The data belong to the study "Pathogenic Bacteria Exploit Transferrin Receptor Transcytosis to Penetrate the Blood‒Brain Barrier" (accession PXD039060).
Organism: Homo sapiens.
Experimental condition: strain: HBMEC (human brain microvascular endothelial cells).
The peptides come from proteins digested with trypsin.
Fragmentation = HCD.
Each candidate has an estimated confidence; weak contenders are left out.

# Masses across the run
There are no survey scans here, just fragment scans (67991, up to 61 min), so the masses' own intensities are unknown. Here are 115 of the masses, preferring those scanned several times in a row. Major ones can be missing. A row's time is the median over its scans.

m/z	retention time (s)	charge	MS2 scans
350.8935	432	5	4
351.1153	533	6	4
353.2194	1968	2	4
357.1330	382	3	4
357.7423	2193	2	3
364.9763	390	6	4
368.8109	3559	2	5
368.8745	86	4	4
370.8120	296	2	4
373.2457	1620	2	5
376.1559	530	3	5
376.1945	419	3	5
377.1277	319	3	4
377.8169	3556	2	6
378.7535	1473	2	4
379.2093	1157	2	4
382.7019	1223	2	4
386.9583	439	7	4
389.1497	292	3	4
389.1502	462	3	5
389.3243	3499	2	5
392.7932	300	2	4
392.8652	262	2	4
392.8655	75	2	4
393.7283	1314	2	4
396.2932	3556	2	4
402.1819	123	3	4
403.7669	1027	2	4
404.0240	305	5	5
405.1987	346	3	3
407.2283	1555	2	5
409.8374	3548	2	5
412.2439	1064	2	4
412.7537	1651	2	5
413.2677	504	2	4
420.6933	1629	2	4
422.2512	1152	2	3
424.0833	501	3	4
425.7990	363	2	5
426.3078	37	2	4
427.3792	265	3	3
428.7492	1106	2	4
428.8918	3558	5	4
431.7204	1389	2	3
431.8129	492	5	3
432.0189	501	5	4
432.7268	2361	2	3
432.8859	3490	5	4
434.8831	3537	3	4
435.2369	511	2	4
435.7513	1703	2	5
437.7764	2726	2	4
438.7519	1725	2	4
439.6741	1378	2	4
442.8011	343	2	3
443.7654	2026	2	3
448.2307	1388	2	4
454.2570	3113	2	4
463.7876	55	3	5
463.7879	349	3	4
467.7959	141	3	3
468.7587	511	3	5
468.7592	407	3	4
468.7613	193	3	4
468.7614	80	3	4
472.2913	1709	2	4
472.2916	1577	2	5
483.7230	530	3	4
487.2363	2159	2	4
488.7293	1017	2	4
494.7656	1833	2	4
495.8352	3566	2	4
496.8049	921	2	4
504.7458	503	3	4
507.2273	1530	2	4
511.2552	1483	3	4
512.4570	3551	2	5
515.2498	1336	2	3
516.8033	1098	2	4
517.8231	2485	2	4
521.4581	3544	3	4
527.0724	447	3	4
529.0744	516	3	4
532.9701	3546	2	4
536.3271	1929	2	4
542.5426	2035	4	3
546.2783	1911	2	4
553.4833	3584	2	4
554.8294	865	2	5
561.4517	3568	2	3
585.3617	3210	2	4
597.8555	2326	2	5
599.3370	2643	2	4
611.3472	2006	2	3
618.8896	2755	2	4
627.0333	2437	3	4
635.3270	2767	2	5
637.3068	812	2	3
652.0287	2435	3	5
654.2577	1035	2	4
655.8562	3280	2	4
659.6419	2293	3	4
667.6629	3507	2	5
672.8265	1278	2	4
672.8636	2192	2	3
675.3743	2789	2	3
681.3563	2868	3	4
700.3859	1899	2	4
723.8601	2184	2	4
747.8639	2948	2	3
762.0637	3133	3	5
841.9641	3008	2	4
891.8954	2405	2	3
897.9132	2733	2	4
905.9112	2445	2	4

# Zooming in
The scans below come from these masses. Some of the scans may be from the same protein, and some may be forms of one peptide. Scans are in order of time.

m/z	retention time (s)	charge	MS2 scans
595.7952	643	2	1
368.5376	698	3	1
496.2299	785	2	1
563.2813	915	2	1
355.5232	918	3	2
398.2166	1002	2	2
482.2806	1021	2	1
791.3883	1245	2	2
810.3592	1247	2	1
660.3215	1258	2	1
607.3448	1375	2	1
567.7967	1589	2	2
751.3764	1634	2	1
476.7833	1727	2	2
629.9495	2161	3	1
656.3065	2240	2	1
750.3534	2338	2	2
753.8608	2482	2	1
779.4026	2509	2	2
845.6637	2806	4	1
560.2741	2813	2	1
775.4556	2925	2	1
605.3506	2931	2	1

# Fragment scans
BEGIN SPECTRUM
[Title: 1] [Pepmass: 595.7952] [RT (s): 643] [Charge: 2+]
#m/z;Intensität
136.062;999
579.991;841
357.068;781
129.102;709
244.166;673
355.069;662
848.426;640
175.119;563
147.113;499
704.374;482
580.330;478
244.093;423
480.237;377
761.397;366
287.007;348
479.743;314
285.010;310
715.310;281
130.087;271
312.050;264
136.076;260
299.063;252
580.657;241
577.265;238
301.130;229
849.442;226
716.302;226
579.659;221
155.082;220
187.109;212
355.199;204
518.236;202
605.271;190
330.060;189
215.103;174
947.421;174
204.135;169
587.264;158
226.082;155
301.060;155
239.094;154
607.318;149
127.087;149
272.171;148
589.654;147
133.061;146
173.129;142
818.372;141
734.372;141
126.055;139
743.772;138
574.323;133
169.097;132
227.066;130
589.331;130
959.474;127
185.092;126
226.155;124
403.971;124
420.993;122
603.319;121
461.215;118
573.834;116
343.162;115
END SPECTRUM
Best match: VDQSGPPHEPK
Estimated confidence: 99%
Next best: none in contention
Source protein: Double-stranded RNA-specific adenosine deaminase (ADAR, P55265)
Fragment annotation: 129.102 is y1-H2O | 244.166 is y2 | 848.426 is y8 | 147.113 is y1 | 704.374 is y6 | 480.237 is y9-NH3^2 | 761.397 is y7 | 479.743 is y9-H2O^2 | 130.087 is y1-NH3 | 187.109 is a2 | 355.199 is y3-H2O | 215.103 is b2 | 947.421 is b9 | 607.318 is y5 | 818.372 is b8 | 226.155 is y2-H2O | 461.215 is PPHE internal | 343.162 is b3

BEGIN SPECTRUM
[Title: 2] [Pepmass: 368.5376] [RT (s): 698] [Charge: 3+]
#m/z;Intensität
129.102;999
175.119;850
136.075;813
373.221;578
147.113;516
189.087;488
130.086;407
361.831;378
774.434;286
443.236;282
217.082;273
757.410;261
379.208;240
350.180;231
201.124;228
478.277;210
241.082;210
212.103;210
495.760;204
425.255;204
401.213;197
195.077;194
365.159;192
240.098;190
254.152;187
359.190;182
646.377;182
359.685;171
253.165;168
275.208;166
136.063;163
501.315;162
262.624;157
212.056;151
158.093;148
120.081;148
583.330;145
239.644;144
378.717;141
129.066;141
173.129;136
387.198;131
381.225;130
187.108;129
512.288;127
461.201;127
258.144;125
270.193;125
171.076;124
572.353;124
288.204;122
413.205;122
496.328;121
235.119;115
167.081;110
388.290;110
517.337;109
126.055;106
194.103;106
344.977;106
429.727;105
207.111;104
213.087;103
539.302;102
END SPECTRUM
Best match: LSEQEELKK
Estimated confidence: 99%
Next best: none in contention
Source protein: Structural maintenance of chromosomes flexible hinge domain-containing protein 1 (SMCHD1, A6NHR9)
Fragment annotation: 129.102 is y1-H2O | 147.113 is y1 | 130.086 is y1-NH3 | 774.434 is y6 | 443.236 is y7-H2O^2 | 757.410 is y6-NH3 | 379.208 is y6-NH3^2 | 201.124 is b2 | 495.760 is y8^2 | 646.377 is y5 | 275.208 is y2 | 378.717 is y6-H2O^2 | 173.129 is a2 | 388.290 is y3 | 517.337 is y4

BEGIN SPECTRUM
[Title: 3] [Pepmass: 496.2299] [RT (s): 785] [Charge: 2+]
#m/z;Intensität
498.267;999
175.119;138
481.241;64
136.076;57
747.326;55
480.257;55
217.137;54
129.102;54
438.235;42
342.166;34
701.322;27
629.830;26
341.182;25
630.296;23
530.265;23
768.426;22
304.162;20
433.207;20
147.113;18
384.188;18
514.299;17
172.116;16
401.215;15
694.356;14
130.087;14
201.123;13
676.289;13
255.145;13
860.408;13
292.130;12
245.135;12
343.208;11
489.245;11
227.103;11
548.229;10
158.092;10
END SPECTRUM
Best match: MLAQDEER
Estimated confidence: 99%
Next best: none in contention
Source protein: Exportin-T (XPOT, O43592)
Fragment annotation: 175.119 is y1 | 747.326 is y6 | 217.137 is a2 | 304.162 is y2 | 433.207 is y3 | 676.289 is y5 | 860.408 is y7 | 245.135 is b2 | 548.229 is y4 | 158.092 is y1-NH3

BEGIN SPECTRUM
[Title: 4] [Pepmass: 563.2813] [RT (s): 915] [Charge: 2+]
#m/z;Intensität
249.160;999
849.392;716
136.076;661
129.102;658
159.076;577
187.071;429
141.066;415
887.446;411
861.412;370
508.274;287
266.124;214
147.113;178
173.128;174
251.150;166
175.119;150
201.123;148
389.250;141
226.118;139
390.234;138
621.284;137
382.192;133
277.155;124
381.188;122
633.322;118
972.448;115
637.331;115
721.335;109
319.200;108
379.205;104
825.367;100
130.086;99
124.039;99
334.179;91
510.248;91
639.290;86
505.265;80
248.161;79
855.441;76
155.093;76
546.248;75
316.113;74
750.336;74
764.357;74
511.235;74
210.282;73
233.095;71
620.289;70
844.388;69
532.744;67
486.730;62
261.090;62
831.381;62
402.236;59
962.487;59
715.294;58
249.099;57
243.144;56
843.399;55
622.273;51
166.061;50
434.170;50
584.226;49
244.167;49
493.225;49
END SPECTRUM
Best match: YIGATDDAATK
Estimated confidence: 90%
Next best: none in contention
Source protein: Mesencephalic astrocyte-derived neurotrophic factor (MANF, P55145)
Fragment annotation: 249.160 is a2 | 849.392 is y9 | 136.076 is imm Y | 129.102 is y1-H2O | 147.113 is y1 | 390.234 is y4 | 621.284 is b6 | 277.155 is b2 | 721.335 is y7 | 319.200 is y3 | 130.086 is y1-NH3 | 334.179 is b3 | 505.265 is y5 | 248.161 is y2 | 620.289 is y6 | 831.381 is y9-H2O | 962.487 is y10

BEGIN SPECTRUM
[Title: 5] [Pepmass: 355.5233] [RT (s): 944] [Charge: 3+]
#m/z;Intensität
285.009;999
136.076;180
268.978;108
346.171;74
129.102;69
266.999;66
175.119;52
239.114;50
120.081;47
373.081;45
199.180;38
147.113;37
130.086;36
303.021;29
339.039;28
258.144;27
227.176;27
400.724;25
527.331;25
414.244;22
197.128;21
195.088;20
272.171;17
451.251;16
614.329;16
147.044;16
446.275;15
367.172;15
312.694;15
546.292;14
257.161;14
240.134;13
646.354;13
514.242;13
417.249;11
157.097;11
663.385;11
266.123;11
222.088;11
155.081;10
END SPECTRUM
Best match: YTHQFLQK
Estimated confidence: 99%
Next best: none in contention
Source protein: Inositol 1,4,5-trisphosphate-gated calcium channel ITPR3 (ITPR3, Q14573)
Fragment annotation: 136.076 is imm Y | 129.102 is y1-H2O | 120.081 is imm F | 147.113 is y1 | 130.086 is y1-NH3 | 258.144 is y2-NH3 | 400.724 is y6^2 | 451.251 is y7^2 | 257.161 is y2-H2O | 646.354 is y5-NH3 | 663.385 is y5

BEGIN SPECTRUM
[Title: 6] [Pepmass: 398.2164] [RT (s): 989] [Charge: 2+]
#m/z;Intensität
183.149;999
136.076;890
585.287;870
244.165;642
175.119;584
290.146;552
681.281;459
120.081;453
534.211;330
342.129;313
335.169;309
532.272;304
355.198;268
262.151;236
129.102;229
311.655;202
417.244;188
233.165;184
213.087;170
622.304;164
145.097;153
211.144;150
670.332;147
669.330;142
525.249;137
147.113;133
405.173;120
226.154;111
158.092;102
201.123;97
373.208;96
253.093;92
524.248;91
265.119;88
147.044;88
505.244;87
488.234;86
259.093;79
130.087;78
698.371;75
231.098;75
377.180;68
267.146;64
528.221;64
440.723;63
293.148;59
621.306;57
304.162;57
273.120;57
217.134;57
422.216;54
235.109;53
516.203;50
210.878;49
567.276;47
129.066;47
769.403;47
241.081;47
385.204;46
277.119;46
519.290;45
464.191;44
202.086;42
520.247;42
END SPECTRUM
Best match: PLPDEPK
Estimated confidence: 99%
Next best: none in contention
Source protein: Structural maintenance of chromosomes flexible hinge domain-containing protein 1 (SMCHD1, A6NHR9)
Fragment annotation: 183.149 is a2 | 585.287 is y5 | 244.165 is y2 | 342.129 is PDE internal | 355.198 is y3-H2O | 129.102 is y1-H2O | 211.144 is b2 | 147.113 is y1 | 226.154 is y2-H2O | 373.208 is y3 | 488.234 is y4 | 130.087 is y1-NH3 | 698.371 is y6 | 293.148 is y5^2 | 567.276 is y5-H2O

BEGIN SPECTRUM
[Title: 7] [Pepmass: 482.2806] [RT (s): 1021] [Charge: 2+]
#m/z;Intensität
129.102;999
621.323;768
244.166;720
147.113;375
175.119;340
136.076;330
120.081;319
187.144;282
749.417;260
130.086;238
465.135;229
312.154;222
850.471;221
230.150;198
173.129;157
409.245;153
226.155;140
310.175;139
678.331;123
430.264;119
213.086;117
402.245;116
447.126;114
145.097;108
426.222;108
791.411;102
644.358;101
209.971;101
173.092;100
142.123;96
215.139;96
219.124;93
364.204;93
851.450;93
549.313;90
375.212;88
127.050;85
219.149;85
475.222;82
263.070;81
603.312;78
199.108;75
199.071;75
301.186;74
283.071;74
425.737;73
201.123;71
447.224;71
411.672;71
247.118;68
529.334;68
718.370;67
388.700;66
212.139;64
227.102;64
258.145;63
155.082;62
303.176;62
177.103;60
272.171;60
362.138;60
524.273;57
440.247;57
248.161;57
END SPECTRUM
Best match: ITKPDVYK
Estimated confidence: 99%
Next best: none in contention
Source protein: Nascent polypeptide-associated complex subunit alpha (NACA, Q13765) (or a close relative)
Fragment annotation: 129.102 is y1-H2O | 621.323 is y5 | 147.113 is y1 | 136.076 is imm Y | 187.144 is a2 | 749.417 is y6 | 130.086 is y1-NH3 | 312.154 is PDV internal | 850.471 is y7 | 409.245 is y3 | 310.175 is y2 | 215.139 is b2 | 375.212 is y6^2 | 475.222 is PDVY internal | 603.312 is y5-H2O | 425.737 is y7^2 | 524.273 is y4 | 440.247 is KPDV internal

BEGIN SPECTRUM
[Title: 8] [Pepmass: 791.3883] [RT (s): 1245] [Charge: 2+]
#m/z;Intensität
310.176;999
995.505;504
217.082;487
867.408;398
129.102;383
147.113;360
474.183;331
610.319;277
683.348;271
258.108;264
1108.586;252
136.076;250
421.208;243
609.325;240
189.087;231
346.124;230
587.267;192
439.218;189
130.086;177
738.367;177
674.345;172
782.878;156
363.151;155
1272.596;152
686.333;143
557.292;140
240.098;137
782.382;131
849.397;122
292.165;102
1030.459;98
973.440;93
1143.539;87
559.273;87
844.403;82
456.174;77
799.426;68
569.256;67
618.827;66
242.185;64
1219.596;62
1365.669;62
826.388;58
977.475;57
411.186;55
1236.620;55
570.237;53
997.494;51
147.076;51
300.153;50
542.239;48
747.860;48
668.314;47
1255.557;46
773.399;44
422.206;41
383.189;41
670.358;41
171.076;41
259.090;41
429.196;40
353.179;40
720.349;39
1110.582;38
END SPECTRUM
Best match: SEEQLKEEGIEYK
Estimated confidence: 99%
Next best: none in contention
Source protein: Dihydrolipoyl dehydrogenase, mitochondrial (DLD, P09622)
Fragment annotation: 310.176 is y2 | 995.505 is y8 | 217.082 is b2 | 867.408 is y7 | 129.102 is y1-H2O | 147.113 is y1 | 474.183 is b4 | 610.319 is y10-NH3^2 | 683.348 is y11^2 | 258.108 is EQ internal | 1108.586 is y9 | 136.076 is imm Y | 421.208 is y3-H2O | 609.325 is y5 | 189.087 is a2 | 346.124 is b3 | 587.267 is b5 | 439.218 is y3 | 130.086 is y1-NH3 | 738.367 is y6 | 674.345 is y11-H2O^2 | 782.878 is p-NH3^2 | 1272.596 is b11 | 240.098 is EQ-H2O internal | 782.382 is p-H2O^2 | 849.397 is y7-H2O | 292.165 is y2-H2O | 1030.459 is b9 | 973.440 is b8 | 559.273 is a5 | 844.403 is b7 | 456.174 is b4-H2O | 569.256 is b5-H2O | 618.827 is y10^2 | 242.185 is LK internal | 826.388 is b7-H2O | 570.237 is b5-NH3 | 300.153 is EGI internal | 1255.557 is b11-NH3 | 429.196 is EEGI internal | 720.349 is y6-H2O

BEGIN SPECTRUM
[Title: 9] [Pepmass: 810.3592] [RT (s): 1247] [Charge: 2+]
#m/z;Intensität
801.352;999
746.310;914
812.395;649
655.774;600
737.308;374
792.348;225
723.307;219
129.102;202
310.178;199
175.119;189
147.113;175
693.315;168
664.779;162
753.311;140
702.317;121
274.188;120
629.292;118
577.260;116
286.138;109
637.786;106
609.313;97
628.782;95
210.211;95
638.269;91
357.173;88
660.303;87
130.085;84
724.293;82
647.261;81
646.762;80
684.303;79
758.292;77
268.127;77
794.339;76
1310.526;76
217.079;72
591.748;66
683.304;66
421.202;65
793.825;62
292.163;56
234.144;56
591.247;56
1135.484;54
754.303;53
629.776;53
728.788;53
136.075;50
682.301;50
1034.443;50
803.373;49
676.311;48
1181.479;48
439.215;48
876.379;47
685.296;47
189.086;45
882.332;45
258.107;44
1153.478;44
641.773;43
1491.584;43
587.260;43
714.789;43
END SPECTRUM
Relative to scan 8, this peptide measures about 37.94 Da heavier. Recurring here: that scan's b2, b5, y1, y2, y3 and y5. Moved by the same mass, divided by the ion's charge: that scan's b7 to 882.332, b11 to 1310.526, y10^2 to 637.786, y11^2 to 702.317.
Best match: SEEQLKEEGIEYK with a calcium ion in place of two protons (+37.947 Da) (unlocalised)
Estimated confidence: 90%
Next best: none in contention
Source protein: Dihydrolipoyl dehydrogenase, mitochondrial (DLD, P09622)
Fragment annotation: 801.352 is p-H2O^2 | 655.774 is b11^2 | 737.308 is b12^2 | 129.102 is y1-H2O | 310.178 is y2 | 147.113 is y1 | 693.315 is y11-H2O^2 | 702.317 is y11^2 | 629.292 is y10-NH3^2 | 637.786 is y10^2 | 609.313 is y5 | 628.782 is y10-H2O^2 | 130.085 is y1-NH3 | 647.261 is b11-NH3^2 | 646.762 is b11-H2O^2 | 1310.526 is b11 | 217.079 is b2 | 591.748 is b10^2 isotope | 421.202 is y3-H2O | 292.163 is y2-H2O | 591.247 is b10^2 | 728.788 is b12-NH3^2 | 136.075 is imm Y | 1181.479 is b10 | 439.215 is y3 | 189.086 is a2 | 882.332 is b7 | 258.107 is EQ internal | 587.260 is b5

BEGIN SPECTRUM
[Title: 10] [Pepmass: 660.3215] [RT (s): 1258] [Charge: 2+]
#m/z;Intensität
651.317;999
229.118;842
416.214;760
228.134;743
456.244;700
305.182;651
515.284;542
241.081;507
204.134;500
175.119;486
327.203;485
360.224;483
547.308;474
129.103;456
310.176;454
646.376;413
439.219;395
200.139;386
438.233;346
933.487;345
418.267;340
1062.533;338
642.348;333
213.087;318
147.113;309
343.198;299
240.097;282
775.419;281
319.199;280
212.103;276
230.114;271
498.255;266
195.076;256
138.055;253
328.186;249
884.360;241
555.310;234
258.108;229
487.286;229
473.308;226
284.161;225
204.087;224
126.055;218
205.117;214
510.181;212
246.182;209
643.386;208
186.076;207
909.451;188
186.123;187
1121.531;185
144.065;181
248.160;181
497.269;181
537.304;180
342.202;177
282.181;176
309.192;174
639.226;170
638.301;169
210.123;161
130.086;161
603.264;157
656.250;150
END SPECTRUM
Best match: QEEGTEVELTGK
Estimated confidence: 99%
Next best: none in contention
Source protein: Alpha-2-macroglobulin (A2M, Q7SIH1, Bos taurus), a common contaminant
Fragment annotation: 651.317 is p-H2O^2 | 305.182 is y3 | 241.081 is b2-NH3 | 204.134 is y2 | 547.308 is y5 | 129.103 is y1-H2O | 646.376 is y6 | 933.487 is y9 | 418.267 is y4 | 1062.533 is y10 | 147.113 is y1 | 240.097 is b2-H2O | 775.419 is y7 | 230.114 is a2 | 884.360 is b8-H2O | 258.108 is b2 | 186.123 is y2-H2O | 342.202 is VEL internal | 130.086 is y1-NH3 | 656.250 is b6-H2O

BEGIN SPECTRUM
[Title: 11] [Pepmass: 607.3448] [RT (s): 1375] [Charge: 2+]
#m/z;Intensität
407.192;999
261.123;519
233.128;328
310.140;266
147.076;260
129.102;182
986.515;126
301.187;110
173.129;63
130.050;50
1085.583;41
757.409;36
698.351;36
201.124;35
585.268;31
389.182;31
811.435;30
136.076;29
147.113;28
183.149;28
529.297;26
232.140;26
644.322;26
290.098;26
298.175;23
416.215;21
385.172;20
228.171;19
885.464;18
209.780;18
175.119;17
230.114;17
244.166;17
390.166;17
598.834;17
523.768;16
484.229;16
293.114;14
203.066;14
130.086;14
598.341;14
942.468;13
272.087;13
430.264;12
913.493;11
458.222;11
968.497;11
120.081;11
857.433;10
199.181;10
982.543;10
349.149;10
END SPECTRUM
Best match: KVTQLDLDGPK
Estimated confidence: 90%
Next best: none in contention
Source protein: 28 kDa heat- and acid-stable phosphoprotein (PDAP1, Q13442)
Fragment annotation: 129.102 is y1-H2O | 986.515 is y9 | 301.187 is y3 | 1085.583 is y10 | 757.409 is y7 | 147.113 is y1 | 529.297 is y5 | 644.322 is y6 | 416.215 is y4 | 228.171 is b2 | 885.464 is y8 | 244.166 is y2 | 598.834 is p-NH3^2 | 130.086 is y1-NH3 | 598.341 is p-H2O^2 | 913.493 is b8 | 968.497 is y9-H2O

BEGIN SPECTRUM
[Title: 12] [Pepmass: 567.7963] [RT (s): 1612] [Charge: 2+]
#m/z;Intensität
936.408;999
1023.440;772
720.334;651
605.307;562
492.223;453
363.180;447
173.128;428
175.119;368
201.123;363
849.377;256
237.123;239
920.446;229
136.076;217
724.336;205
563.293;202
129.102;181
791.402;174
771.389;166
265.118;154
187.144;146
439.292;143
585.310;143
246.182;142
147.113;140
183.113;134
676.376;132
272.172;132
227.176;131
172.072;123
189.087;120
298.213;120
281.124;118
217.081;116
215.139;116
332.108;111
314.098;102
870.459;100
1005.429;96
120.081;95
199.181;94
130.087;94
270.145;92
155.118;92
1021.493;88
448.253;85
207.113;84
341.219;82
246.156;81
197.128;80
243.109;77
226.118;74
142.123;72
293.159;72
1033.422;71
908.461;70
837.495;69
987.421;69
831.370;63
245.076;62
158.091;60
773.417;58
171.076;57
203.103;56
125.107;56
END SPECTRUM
Best match: LTEDIYQPR
Estimated confidence: 99%
Next best: none in contention
Source protein: Alpha-2-macroglobulin (A2M, Q7SIH1, Bos taurus), a common contaminant
Fragment annotation: 175.119 is y1 | 920.446 is y7 | 136.076 is imm Y | 563.293 is y4 | 791.402 is y6 | 187.144 is a2 | 676.376 is y5 | 272.172 is y2 | 215.139 is b2 | 1021.493 is y8 | 197.128 is b2-H2O | 158.091 is y1-NH3

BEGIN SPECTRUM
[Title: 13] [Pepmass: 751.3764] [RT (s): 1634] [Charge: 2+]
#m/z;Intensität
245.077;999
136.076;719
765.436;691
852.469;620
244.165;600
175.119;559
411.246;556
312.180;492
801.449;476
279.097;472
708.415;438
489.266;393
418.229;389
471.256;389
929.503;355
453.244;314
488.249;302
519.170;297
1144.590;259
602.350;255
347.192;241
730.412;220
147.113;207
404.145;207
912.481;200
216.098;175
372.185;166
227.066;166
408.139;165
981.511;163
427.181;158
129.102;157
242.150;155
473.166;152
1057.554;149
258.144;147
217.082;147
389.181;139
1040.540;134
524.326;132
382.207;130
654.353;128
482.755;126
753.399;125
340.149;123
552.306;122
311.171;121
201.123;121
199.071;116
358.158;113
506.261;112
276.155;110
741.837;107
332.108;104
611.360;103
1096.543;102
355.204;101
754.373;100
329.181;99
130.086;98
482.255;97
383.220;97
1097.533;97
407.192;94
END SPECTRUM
Best match: EDLSQQAQLAAAEK
Estimated confidence: 90%
Next best: none in contention
Source protein: Nascent polypeptide-associated complex subunit alpha (NACA, Q13765)
Fragment annotation: 245.077 is b2 | 801.449 is y8 | 489.266 is y5 | 418.229 is y4 | 471.256 is y5-H2O | 929.503 is y9 | 1144.590 is y11 | 602.350 is y6 | 347.192 is y3 | 730.412 is y7 | 147.113 is y1 | 912.481 is y9-NH3 | 227.066 is b2-H2O | 427.181 is b4-H2O | 129.102 is y1-H2O | 1057.554 is y10 | 258.144 is y2-H2O | 217.082 is a2 | 1040.540 is y10-NH3 | 340.149 is b3-H2O | 358.158 is b3 | 276.155 is y2 | 329.181 is y3-H2O | 130.086 is y1-NH3

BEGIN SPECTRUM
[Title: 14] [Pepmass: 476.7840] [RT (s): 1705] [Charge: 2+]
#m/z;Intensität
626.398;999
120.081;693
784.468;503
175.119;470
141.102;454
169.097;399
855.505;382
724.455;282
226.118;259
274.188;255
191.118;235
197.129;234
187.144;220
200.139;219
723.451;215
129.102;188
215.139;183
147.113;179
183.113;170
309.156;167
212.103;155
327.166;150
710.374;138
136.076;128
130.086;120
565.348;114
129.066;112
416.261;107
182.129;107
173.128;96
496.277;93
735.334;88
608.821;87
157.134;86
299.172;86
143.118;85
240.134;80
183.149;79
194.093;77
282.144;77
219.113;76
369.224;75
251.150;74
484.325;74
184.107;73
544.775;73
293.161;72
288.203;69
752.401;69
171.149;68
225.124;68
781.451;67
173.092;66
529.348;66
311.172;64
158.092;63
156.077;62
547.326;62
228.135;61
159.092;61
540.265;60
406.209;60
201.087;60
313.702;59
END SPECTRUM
Best match: PAGTPIGALR
Estimated confidence: 99%
Next best: none in contention
Source protein: Structural maintenance of chromosomes flexible hinge domain-containing protein 1 (SMCHD1, A6NHR9)
Fragment annotation: 626.398 is y6 | 784.468 is y8 | 175.119 is y1 | 141.102 is a2 | 169.097 is b2 | 855.505 is y9 | 226.118 is b3 | 309.156 is b4-H2O | 327.166 is b4 | 129.066 is AG internal | 416.261 is y4 | 299.172 is a4 | 288.203 is y2 | 529.348 is y5 | 158.092 is y1-NH3 | 406.209 is b5-H2O | 313.702 is y6^2

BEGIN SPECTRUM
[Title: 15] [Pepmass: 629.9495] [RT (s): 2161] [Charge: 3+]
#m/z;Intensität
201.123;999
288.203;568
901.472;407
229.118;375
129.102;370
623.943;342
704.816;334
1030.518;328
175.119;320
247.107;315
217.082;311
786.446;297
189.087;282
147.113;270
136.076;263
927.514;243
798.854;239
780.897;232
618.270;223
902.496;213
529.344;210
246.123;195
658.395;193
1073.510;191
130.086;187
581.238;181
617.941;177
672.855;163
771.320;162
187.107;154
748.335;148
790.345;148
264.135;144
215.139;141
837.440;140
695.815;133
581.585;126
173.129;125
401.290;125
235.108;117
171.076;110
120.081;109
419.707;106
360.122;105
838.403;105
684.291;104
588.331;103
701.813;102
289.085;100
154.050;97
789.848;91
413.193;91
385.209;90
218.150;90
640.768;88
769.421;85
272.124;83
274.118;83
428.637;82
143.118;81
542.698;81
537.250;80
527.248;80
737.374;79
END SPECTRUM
Best match: QYTSPEEIDAQLQAEK with a calcium ion in place of two protons (+37.947 Da) (unlocalised)
Estimated confidence: 40%
Next best: none in contention
Source protein: 28 kDa heat- and acid-stable phosphoprotein (PDAP1, Q13442), if the peptide is right
Fragment annotation: 129.102 is y1-H2O | 623.943 is p-H2O^3 | 704.816 is y12^2 | 147.113 is y1 | 136.076 is imm Y | 798.854 is y14^2 | 130.086 is y1-NH3 | 748.335 is y13^2 | 790.345 is y14-NH3^2 | 264.135 is a2 | 695.815 is y12-H2O^2 | 588.331 is y5 | 789.848 is y14-H2O^2 | 385.209 is y7-H2O^2 | 769.421 is y7-H2O | 274.118 is b2-H2O | 527.248 is y9^2

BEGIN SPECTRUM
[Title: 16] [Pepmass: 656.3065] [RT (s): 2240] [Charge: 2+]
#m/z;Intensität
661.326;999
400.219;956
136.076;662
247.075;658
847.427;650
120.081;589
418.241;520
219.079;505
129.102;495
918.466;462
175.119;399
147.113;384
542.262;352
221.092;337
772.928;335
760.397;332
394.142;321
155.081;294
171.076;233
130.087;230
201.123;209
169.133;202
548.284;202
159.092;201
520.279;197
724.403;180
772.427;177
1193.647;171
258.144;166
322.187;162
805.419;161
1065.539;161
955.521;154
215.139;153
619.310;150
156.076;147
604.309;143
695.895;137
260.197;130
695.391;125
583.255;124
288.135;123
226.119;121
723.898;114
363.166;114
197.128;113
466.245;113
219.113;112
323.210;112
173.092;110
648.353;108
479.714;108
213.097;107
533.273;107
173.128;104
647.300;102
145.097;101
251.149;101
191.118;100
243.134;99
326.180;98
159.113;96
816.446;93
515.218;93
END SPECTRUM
Best match: DMFASVGADGSVR
Estimated confidence: 99%
Next best: none in contention
Source protein: DDB1- and CUL4-associated factor 7 (DCAF7, P61962)
Fragment annotation: 661.326 is y7 | 247.075 is b2 | 847.427 is y9 | 120.081 is imm F | 418.241 is y4 | 219.079 is a2 | 918.466 is y10 | 175.119 is y1 | 760.397 is y8 | 394.142 is b3 | 258.144 is ASV internal | 1065.539 is y11 | 604.309 is y6 | 533.273 is y5 | 647.300 is p-H2O^2

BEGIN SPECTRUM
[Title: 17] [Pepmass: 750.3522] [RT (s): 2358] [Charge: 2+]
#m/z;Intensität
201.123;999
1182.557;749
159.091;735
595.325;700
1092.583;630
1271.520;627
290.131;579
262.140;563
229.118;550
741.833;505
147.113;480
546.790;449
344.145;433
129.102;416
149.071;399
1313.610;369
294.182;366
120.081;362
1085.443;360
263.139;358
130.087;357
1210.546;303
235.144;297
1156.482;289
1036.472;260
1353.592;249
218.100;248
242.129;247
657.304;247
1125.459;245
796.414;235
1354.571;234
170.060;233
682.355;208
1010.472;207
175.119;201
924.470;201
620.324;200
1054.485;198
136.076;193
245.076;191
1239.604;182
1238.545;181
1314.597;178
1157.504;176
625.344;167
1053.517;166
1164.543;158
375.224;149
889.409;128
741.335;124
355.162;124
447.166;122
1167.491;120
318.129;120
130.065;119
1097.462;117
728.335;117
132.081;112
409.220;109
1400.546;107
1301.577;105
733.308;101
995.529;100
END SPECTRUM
Best match: no confident match

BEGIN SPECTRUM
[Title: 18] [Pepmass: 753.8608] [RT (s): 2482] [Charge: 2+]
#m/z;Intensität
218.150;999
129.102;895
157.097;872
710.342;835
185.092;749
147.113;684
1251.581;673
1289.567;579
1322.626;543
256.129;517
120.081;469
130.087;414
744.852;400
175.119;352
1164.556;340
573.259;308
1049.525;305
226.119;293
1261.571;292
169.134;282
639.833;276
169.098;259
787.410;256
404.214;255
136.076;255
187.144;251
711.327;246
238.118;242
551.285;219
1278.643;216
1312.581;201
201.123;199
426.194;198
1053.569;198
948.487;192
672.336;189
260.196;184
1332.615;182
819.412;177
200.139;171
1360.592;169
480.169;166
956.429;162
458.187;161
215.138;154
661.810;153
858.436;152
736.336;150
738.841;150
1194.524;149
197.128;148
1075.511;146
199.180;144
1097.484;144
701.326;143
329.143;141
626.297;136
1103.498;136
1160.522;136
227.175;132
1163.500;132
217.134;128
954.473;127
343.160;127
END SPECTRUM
Best match: none found

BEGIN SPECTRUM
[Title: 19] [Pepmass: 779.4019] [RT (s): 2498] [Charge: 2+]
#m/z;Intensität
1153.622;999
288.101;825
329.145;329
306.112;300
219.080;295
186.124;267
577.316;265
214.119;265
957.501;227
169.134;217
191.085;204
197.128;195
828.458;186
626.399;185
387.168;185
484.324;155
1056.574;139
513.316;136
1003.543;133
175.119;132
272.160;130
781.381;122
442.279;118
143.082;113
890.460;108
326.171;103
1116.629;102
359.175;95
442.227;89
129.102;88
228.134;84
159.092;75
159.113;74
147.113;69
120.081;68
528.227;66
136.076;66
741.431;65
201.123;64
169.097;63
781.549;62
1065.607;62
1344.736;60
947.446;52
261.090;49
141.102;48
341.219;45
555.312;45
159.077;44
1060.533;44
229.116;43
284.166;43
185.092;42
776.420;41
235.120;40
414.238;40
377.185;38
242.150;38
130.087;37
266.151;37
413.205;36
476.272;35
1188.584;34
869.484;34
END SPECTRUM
Best match: SMSVPVESDIAPVAR
Estimated confidence: 99%
Next best: none in contention
Source protein: Alpha-2-macroglobulin (A2M, Q7SIH1, Bos taurus), a common contaminant
Fragment annotation: 1153.622 is y11 | 288.101 is b3-H2O | 306.112 is b3 | 219.080 is b2 | 577.316 is y11^2 | 957.501 is y9 | 169.134 is VP-CO internal | 191.085 is a2 | 197.128 is VP internal | 828.458 is y8 | 626.399 is y6 | 387.168 is b4-H2O | 1056.574 is y10 | 513.316 is y5 | 175.119 is y1 | 442.279 is y4 | 326.171 is PVE internal | 528.227 is PVESD internal | 741.431 is y7 | 201.123 is VE-CO internal | 169.097 is AP internal | 141.102 is AP-CO internal | 229.116 is VE internal | 413.205 is PVES internal

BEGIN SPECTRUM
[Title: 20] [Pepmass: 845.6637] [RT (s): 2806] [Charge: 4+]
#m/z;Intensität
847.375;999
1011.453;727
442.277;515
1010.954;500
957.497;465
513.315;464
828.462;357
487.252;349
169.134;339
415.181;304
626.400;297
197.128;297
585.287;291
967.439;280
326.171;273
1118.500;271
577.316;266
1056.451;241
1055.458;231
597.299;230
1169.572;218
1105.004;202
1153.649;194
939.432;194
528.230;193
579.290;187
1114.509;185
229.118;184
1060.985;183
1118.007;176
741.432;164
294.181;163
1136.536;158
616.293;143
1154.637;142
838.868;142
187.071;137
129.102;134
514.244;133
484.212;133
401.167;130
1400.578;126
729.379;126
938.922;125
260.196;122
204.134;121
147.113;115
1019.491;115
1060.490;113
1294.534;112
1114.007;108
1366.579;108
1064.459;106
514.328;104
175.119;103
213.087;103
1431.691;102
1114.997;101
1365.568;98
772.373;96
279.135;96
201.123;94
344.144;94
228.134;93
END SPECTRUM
Compared with scan 19, the neutral mass is about 1821.84 Da heavier. Shared peaks include that scan's y1, y4, y5, y6, y7, y8, y9 and y11^2.
Best match: SGTHTLPVEQGDMQGHFSMSVPVESDIAPVAR
Estimated confidence: 90%
Next best: none in contention
Source protein: Alpha-2-macroglobulin (A2M, Q7SIH1, Bos taurus), a common contaminant
Fragment annotation: 442.277 is y4 | 957.497 is y9 | 513.315 is y5 | 828.462 is y8 | 626.400 is y6 | 326.171 is PVE internal | 577.316 is y11^2 | 1055.458 is b20-H2O^2 | 597.299 is b6 | 1105.004 is b21-H2O^2 | 528.230 is PVESD internal | 579.290 is b6-H2O | 1114.509 is b21^2 isotope | 741.432 is y7 | 484.212 is b5 | 1114.007 is b21^2 | 1064.459 is b20^2 | 175.119 is y1

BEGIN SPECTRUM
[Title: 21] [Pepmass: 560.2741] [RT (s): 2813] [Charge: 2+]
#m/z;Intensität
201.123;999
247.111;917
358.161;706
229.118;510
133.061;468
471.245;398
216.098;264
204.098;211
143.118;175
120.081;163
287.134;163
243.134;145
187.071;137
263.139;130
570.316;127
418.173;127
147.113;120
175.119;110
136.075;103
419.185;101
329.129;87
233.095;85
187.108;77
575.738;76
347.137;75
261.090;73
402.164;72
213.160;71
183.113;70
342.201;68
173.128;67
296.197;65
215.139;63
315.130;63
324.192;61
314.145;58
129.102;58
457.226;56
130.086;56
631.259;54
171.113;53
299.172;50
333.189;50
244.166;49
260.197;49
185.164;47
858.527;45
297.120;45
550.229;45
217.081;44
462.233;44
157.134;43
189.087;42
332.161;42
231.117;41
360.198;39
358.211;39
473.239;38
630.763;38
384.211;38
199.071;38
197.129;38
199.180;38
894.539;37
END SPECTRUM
Best match: DIELVMSQAN
Estimated confidence: 99%
Next best: none in contention
Source protein: Nascent polypeptide-associated complex subunit alpha (NACA, Q13765)
Fragment annotation: 201.123 is a2 | 358.161 is b3 | 229.118 is b2 | 133.061 is y1 | 471.245 is b4 | 216.098 is SQ internal | 204.098 is y2 | 287.134 is SQA internal | 243.134 is IE internal | 187.071 is y2-NH3 | 570.316 is b5 | 418.173 is MSQA internal | 419.185 is y4 | 329.129 is MSQ-H2O internal | 347.137 is MSQ internal | 402.164 is y4-NH3 | 213.160 is LV internal | 342.201 is ELV internal | 215.139 is IE-CO internal | 315.130 is y3-NH3 | 324.192 is ELV-H2O internal | 314.145 is y3-H2O | 185.164 is LV-CO internal | 550.229 is y5 | 231.117 is VM internal

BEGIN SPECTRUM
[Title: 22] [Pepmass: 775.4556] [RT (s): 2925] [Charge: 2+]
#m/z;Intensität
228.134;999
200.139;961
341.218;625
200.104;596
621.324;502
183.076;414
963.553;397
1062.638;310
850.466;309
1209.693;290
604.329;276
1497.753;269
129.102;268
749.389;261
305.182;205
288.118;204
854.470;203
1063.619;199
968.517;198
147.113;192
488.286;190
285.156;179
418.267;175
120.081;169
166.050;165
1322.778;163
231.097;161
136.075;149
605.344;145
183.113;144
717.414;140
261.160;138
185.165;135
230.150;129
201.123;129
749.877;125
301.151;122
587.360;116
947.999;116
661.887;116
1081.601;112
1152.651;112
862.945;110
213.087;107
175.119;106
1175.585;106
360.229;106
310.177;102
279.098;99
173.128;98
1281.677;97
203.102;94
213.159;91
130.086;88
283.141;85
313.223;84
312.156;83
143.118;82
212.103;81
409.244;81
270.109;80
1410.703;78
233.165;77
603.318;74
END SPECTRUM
Against scan 7, this peptide measures about 586.35 Da heavier. Shared peaks include scan 7's y1, y2, y3, y5 and y7.
Best match: NILFVITKPDVYK
Estimated confidence: 99%
Next best: none in contention
Source protein: Nascent polypeptide-associated complex subunit alpha (NACA, Q13765) (or a close relative)
Fragment annotation: 228.134 is b2 | 200.139 is a2 | 341.218 is b3 | 621.324 is y5 | 963.553 is y8 | 850.466 is y7 | 1209.693 is y10 | 129.102 is y1-H2O | 147.113 is y1 | 488.286 is b4 | 120.081 is imm F | 1322.778 is y11 | 136.075 is imm Y | 605.344 is y10^2 | 261.160 is LF internal | 185.165 is VI-CO internal | 230.150 is TK internal | 587.360 is b5 | 661.887 is y11^2 | 213.087 is PD internal | 360.229 is LFV internal | 310.177 is y2 | 213.159 is VI internal | 130.086 is y1-NH3 | 313.223 is a3 | 312.156 is PDV internal | 409.244 is y3 | 233.165 is LF-CO internal | 603.318 is y5-H2O
Probable co-eluting peptide: AQTEGINISEEALNHLGEIGTK, charge 3, m/z 775.40; its peaks: 200.104 is b2 | 301.151 is b3 | 305.182 is y3 | 418.267 is y4 | 604.329 is y6 | 717.414 is y7 | 854.470 is y8 | 968.517 is y9 | 1081.601 is y10 | 1281.677 is y12 | 1497.753 is y14

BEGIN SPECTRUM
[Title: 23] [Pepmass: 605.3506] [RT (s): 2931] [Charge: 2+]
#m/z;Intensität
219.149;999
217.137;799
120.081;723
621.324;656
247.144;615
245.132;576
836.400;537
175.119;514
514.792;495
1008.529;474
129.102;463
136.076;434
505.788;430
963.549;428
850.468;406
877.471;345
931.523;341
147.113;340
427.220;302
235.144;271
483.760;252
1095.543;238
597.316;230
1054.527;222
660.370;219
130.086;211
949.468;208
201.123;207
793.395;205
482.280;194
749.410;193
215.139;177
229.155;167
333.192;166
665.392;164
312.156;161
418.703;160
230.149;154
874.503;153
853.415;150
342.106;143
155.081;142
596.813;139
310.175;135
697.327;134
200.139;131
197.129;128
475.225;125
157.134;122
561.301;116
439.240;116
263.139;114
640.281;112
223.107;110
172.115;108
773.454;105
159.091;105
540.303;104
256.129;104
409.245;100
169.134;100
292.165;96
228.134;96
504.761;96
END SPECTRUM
Against scan 7, this peptide measures about 246.14 Da heavier. Recurring here: that scan's y1, y2, y3, y5 and y7.
Best match: FVITKPDVYK
Estimated confidence: 99%
Next best: none in contention
Source protein: Nascent polypeptide-associated complex subunit alpha (NACA, Q13765) (or a close relative)
Fragment annotation: 219.149 is a2 | 120.081 is imm F | 621.324 is y5 | 247.144 is b2 | 129.102 is y1-H2O | 136.076 is imm Y | 963.549 is y8 | 850.468 is y7 | 147.113 is y1 | 130.086 is y1-NH3 | 482.280 is y8^2 | 312.156 is PDV internal | 310.175 is y2 | 409.245 is y3 | 292.165 is y2-H2O

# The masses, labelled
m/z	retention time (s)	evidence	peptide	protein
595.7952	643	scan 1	VDQSGPPHEPK	ADAR
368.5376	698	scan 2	LSEQEELKK	SMCHD1
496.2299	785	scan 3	MLAQDEER	XPOT
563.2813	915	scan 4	YIGATDDAATK	MANF
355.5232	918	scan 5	YTHQFLQK	ITPR3
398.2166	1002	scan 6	PLPDEPK	SMCHD1
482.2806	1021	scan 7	ITKPDVYK	NACA (or a close relative)
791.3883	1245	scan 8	SEEQLKEEGIEYK	DLD
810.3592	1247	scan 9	SEEQLKEEGIEYK and a calcium ion in place of two protons (+37.947 Da), position not fixed by the fragments	DLD
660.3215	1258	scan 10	QEEGTEVELTGK	A2M of Bos taurus, a contaminant
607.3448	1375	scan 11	KVTQLDLDGPK	PDAP1
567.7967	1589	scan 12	LTEDIYQPR	A2M of Bos taurus, a contaminant
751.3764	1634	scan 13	EDLSQQAQLAAAEK	NACA
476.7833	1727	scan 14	PAGTPIGALR	SMCHD1
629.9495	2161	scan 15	QYTSPEEIDAQLQAEK with a calcium ion in place of two protons (+37.947 Da) (unlocalised) (only a guess)	PDAP1, if the peptide is right
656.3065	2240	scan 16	DMFASVGADGSVR	DCAF7
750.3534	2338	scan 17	unknown	-
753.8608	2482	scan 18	unknown	-
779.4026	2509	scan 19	SMSVPVESDIAPVAR	A2M of Bos taurus, a contaminant
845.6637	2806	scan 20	SGTHTLPVEQGDMQGHFSMSVPVESDIAPVAR	A2M of Bos taurus, a contaminant
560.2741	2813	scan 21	DIELVMSQAN	NACA
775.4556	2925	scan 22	NILFVITKPDVYK	NACA (or a close relative)
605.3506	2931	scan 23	FVITKPDVYK	NACA (or a close relative)

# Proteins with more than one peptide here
- Scans 2, 6 and 14: 3 peptides of Structural maintenance of chromosomes flexible hinge domain-containing protein 1 (SMCHD1, A6NHR9). These scans cover residues 710-719, 1143-1149 and 1696-1704 of its 2005 residues.
- Scans 7, 13, 21, 22 and 23: 5 peptides of Nascent polypeptide-associated complex subunit alpha (NACA, Q13765). These scans cover residues 101-113, 129-142 and 180-189 of its 215 residues. 3 of the peptides could also come from a close relative.
- Scans 10, 12, 19 and 20: 4 peptides of Alpha-2-macroglobulin (A2M, Q7SIH1, Bos taurus), a common contaminant. These scans cover residues 327-338, 508-539 and 1229-1237 of its 1510 residues.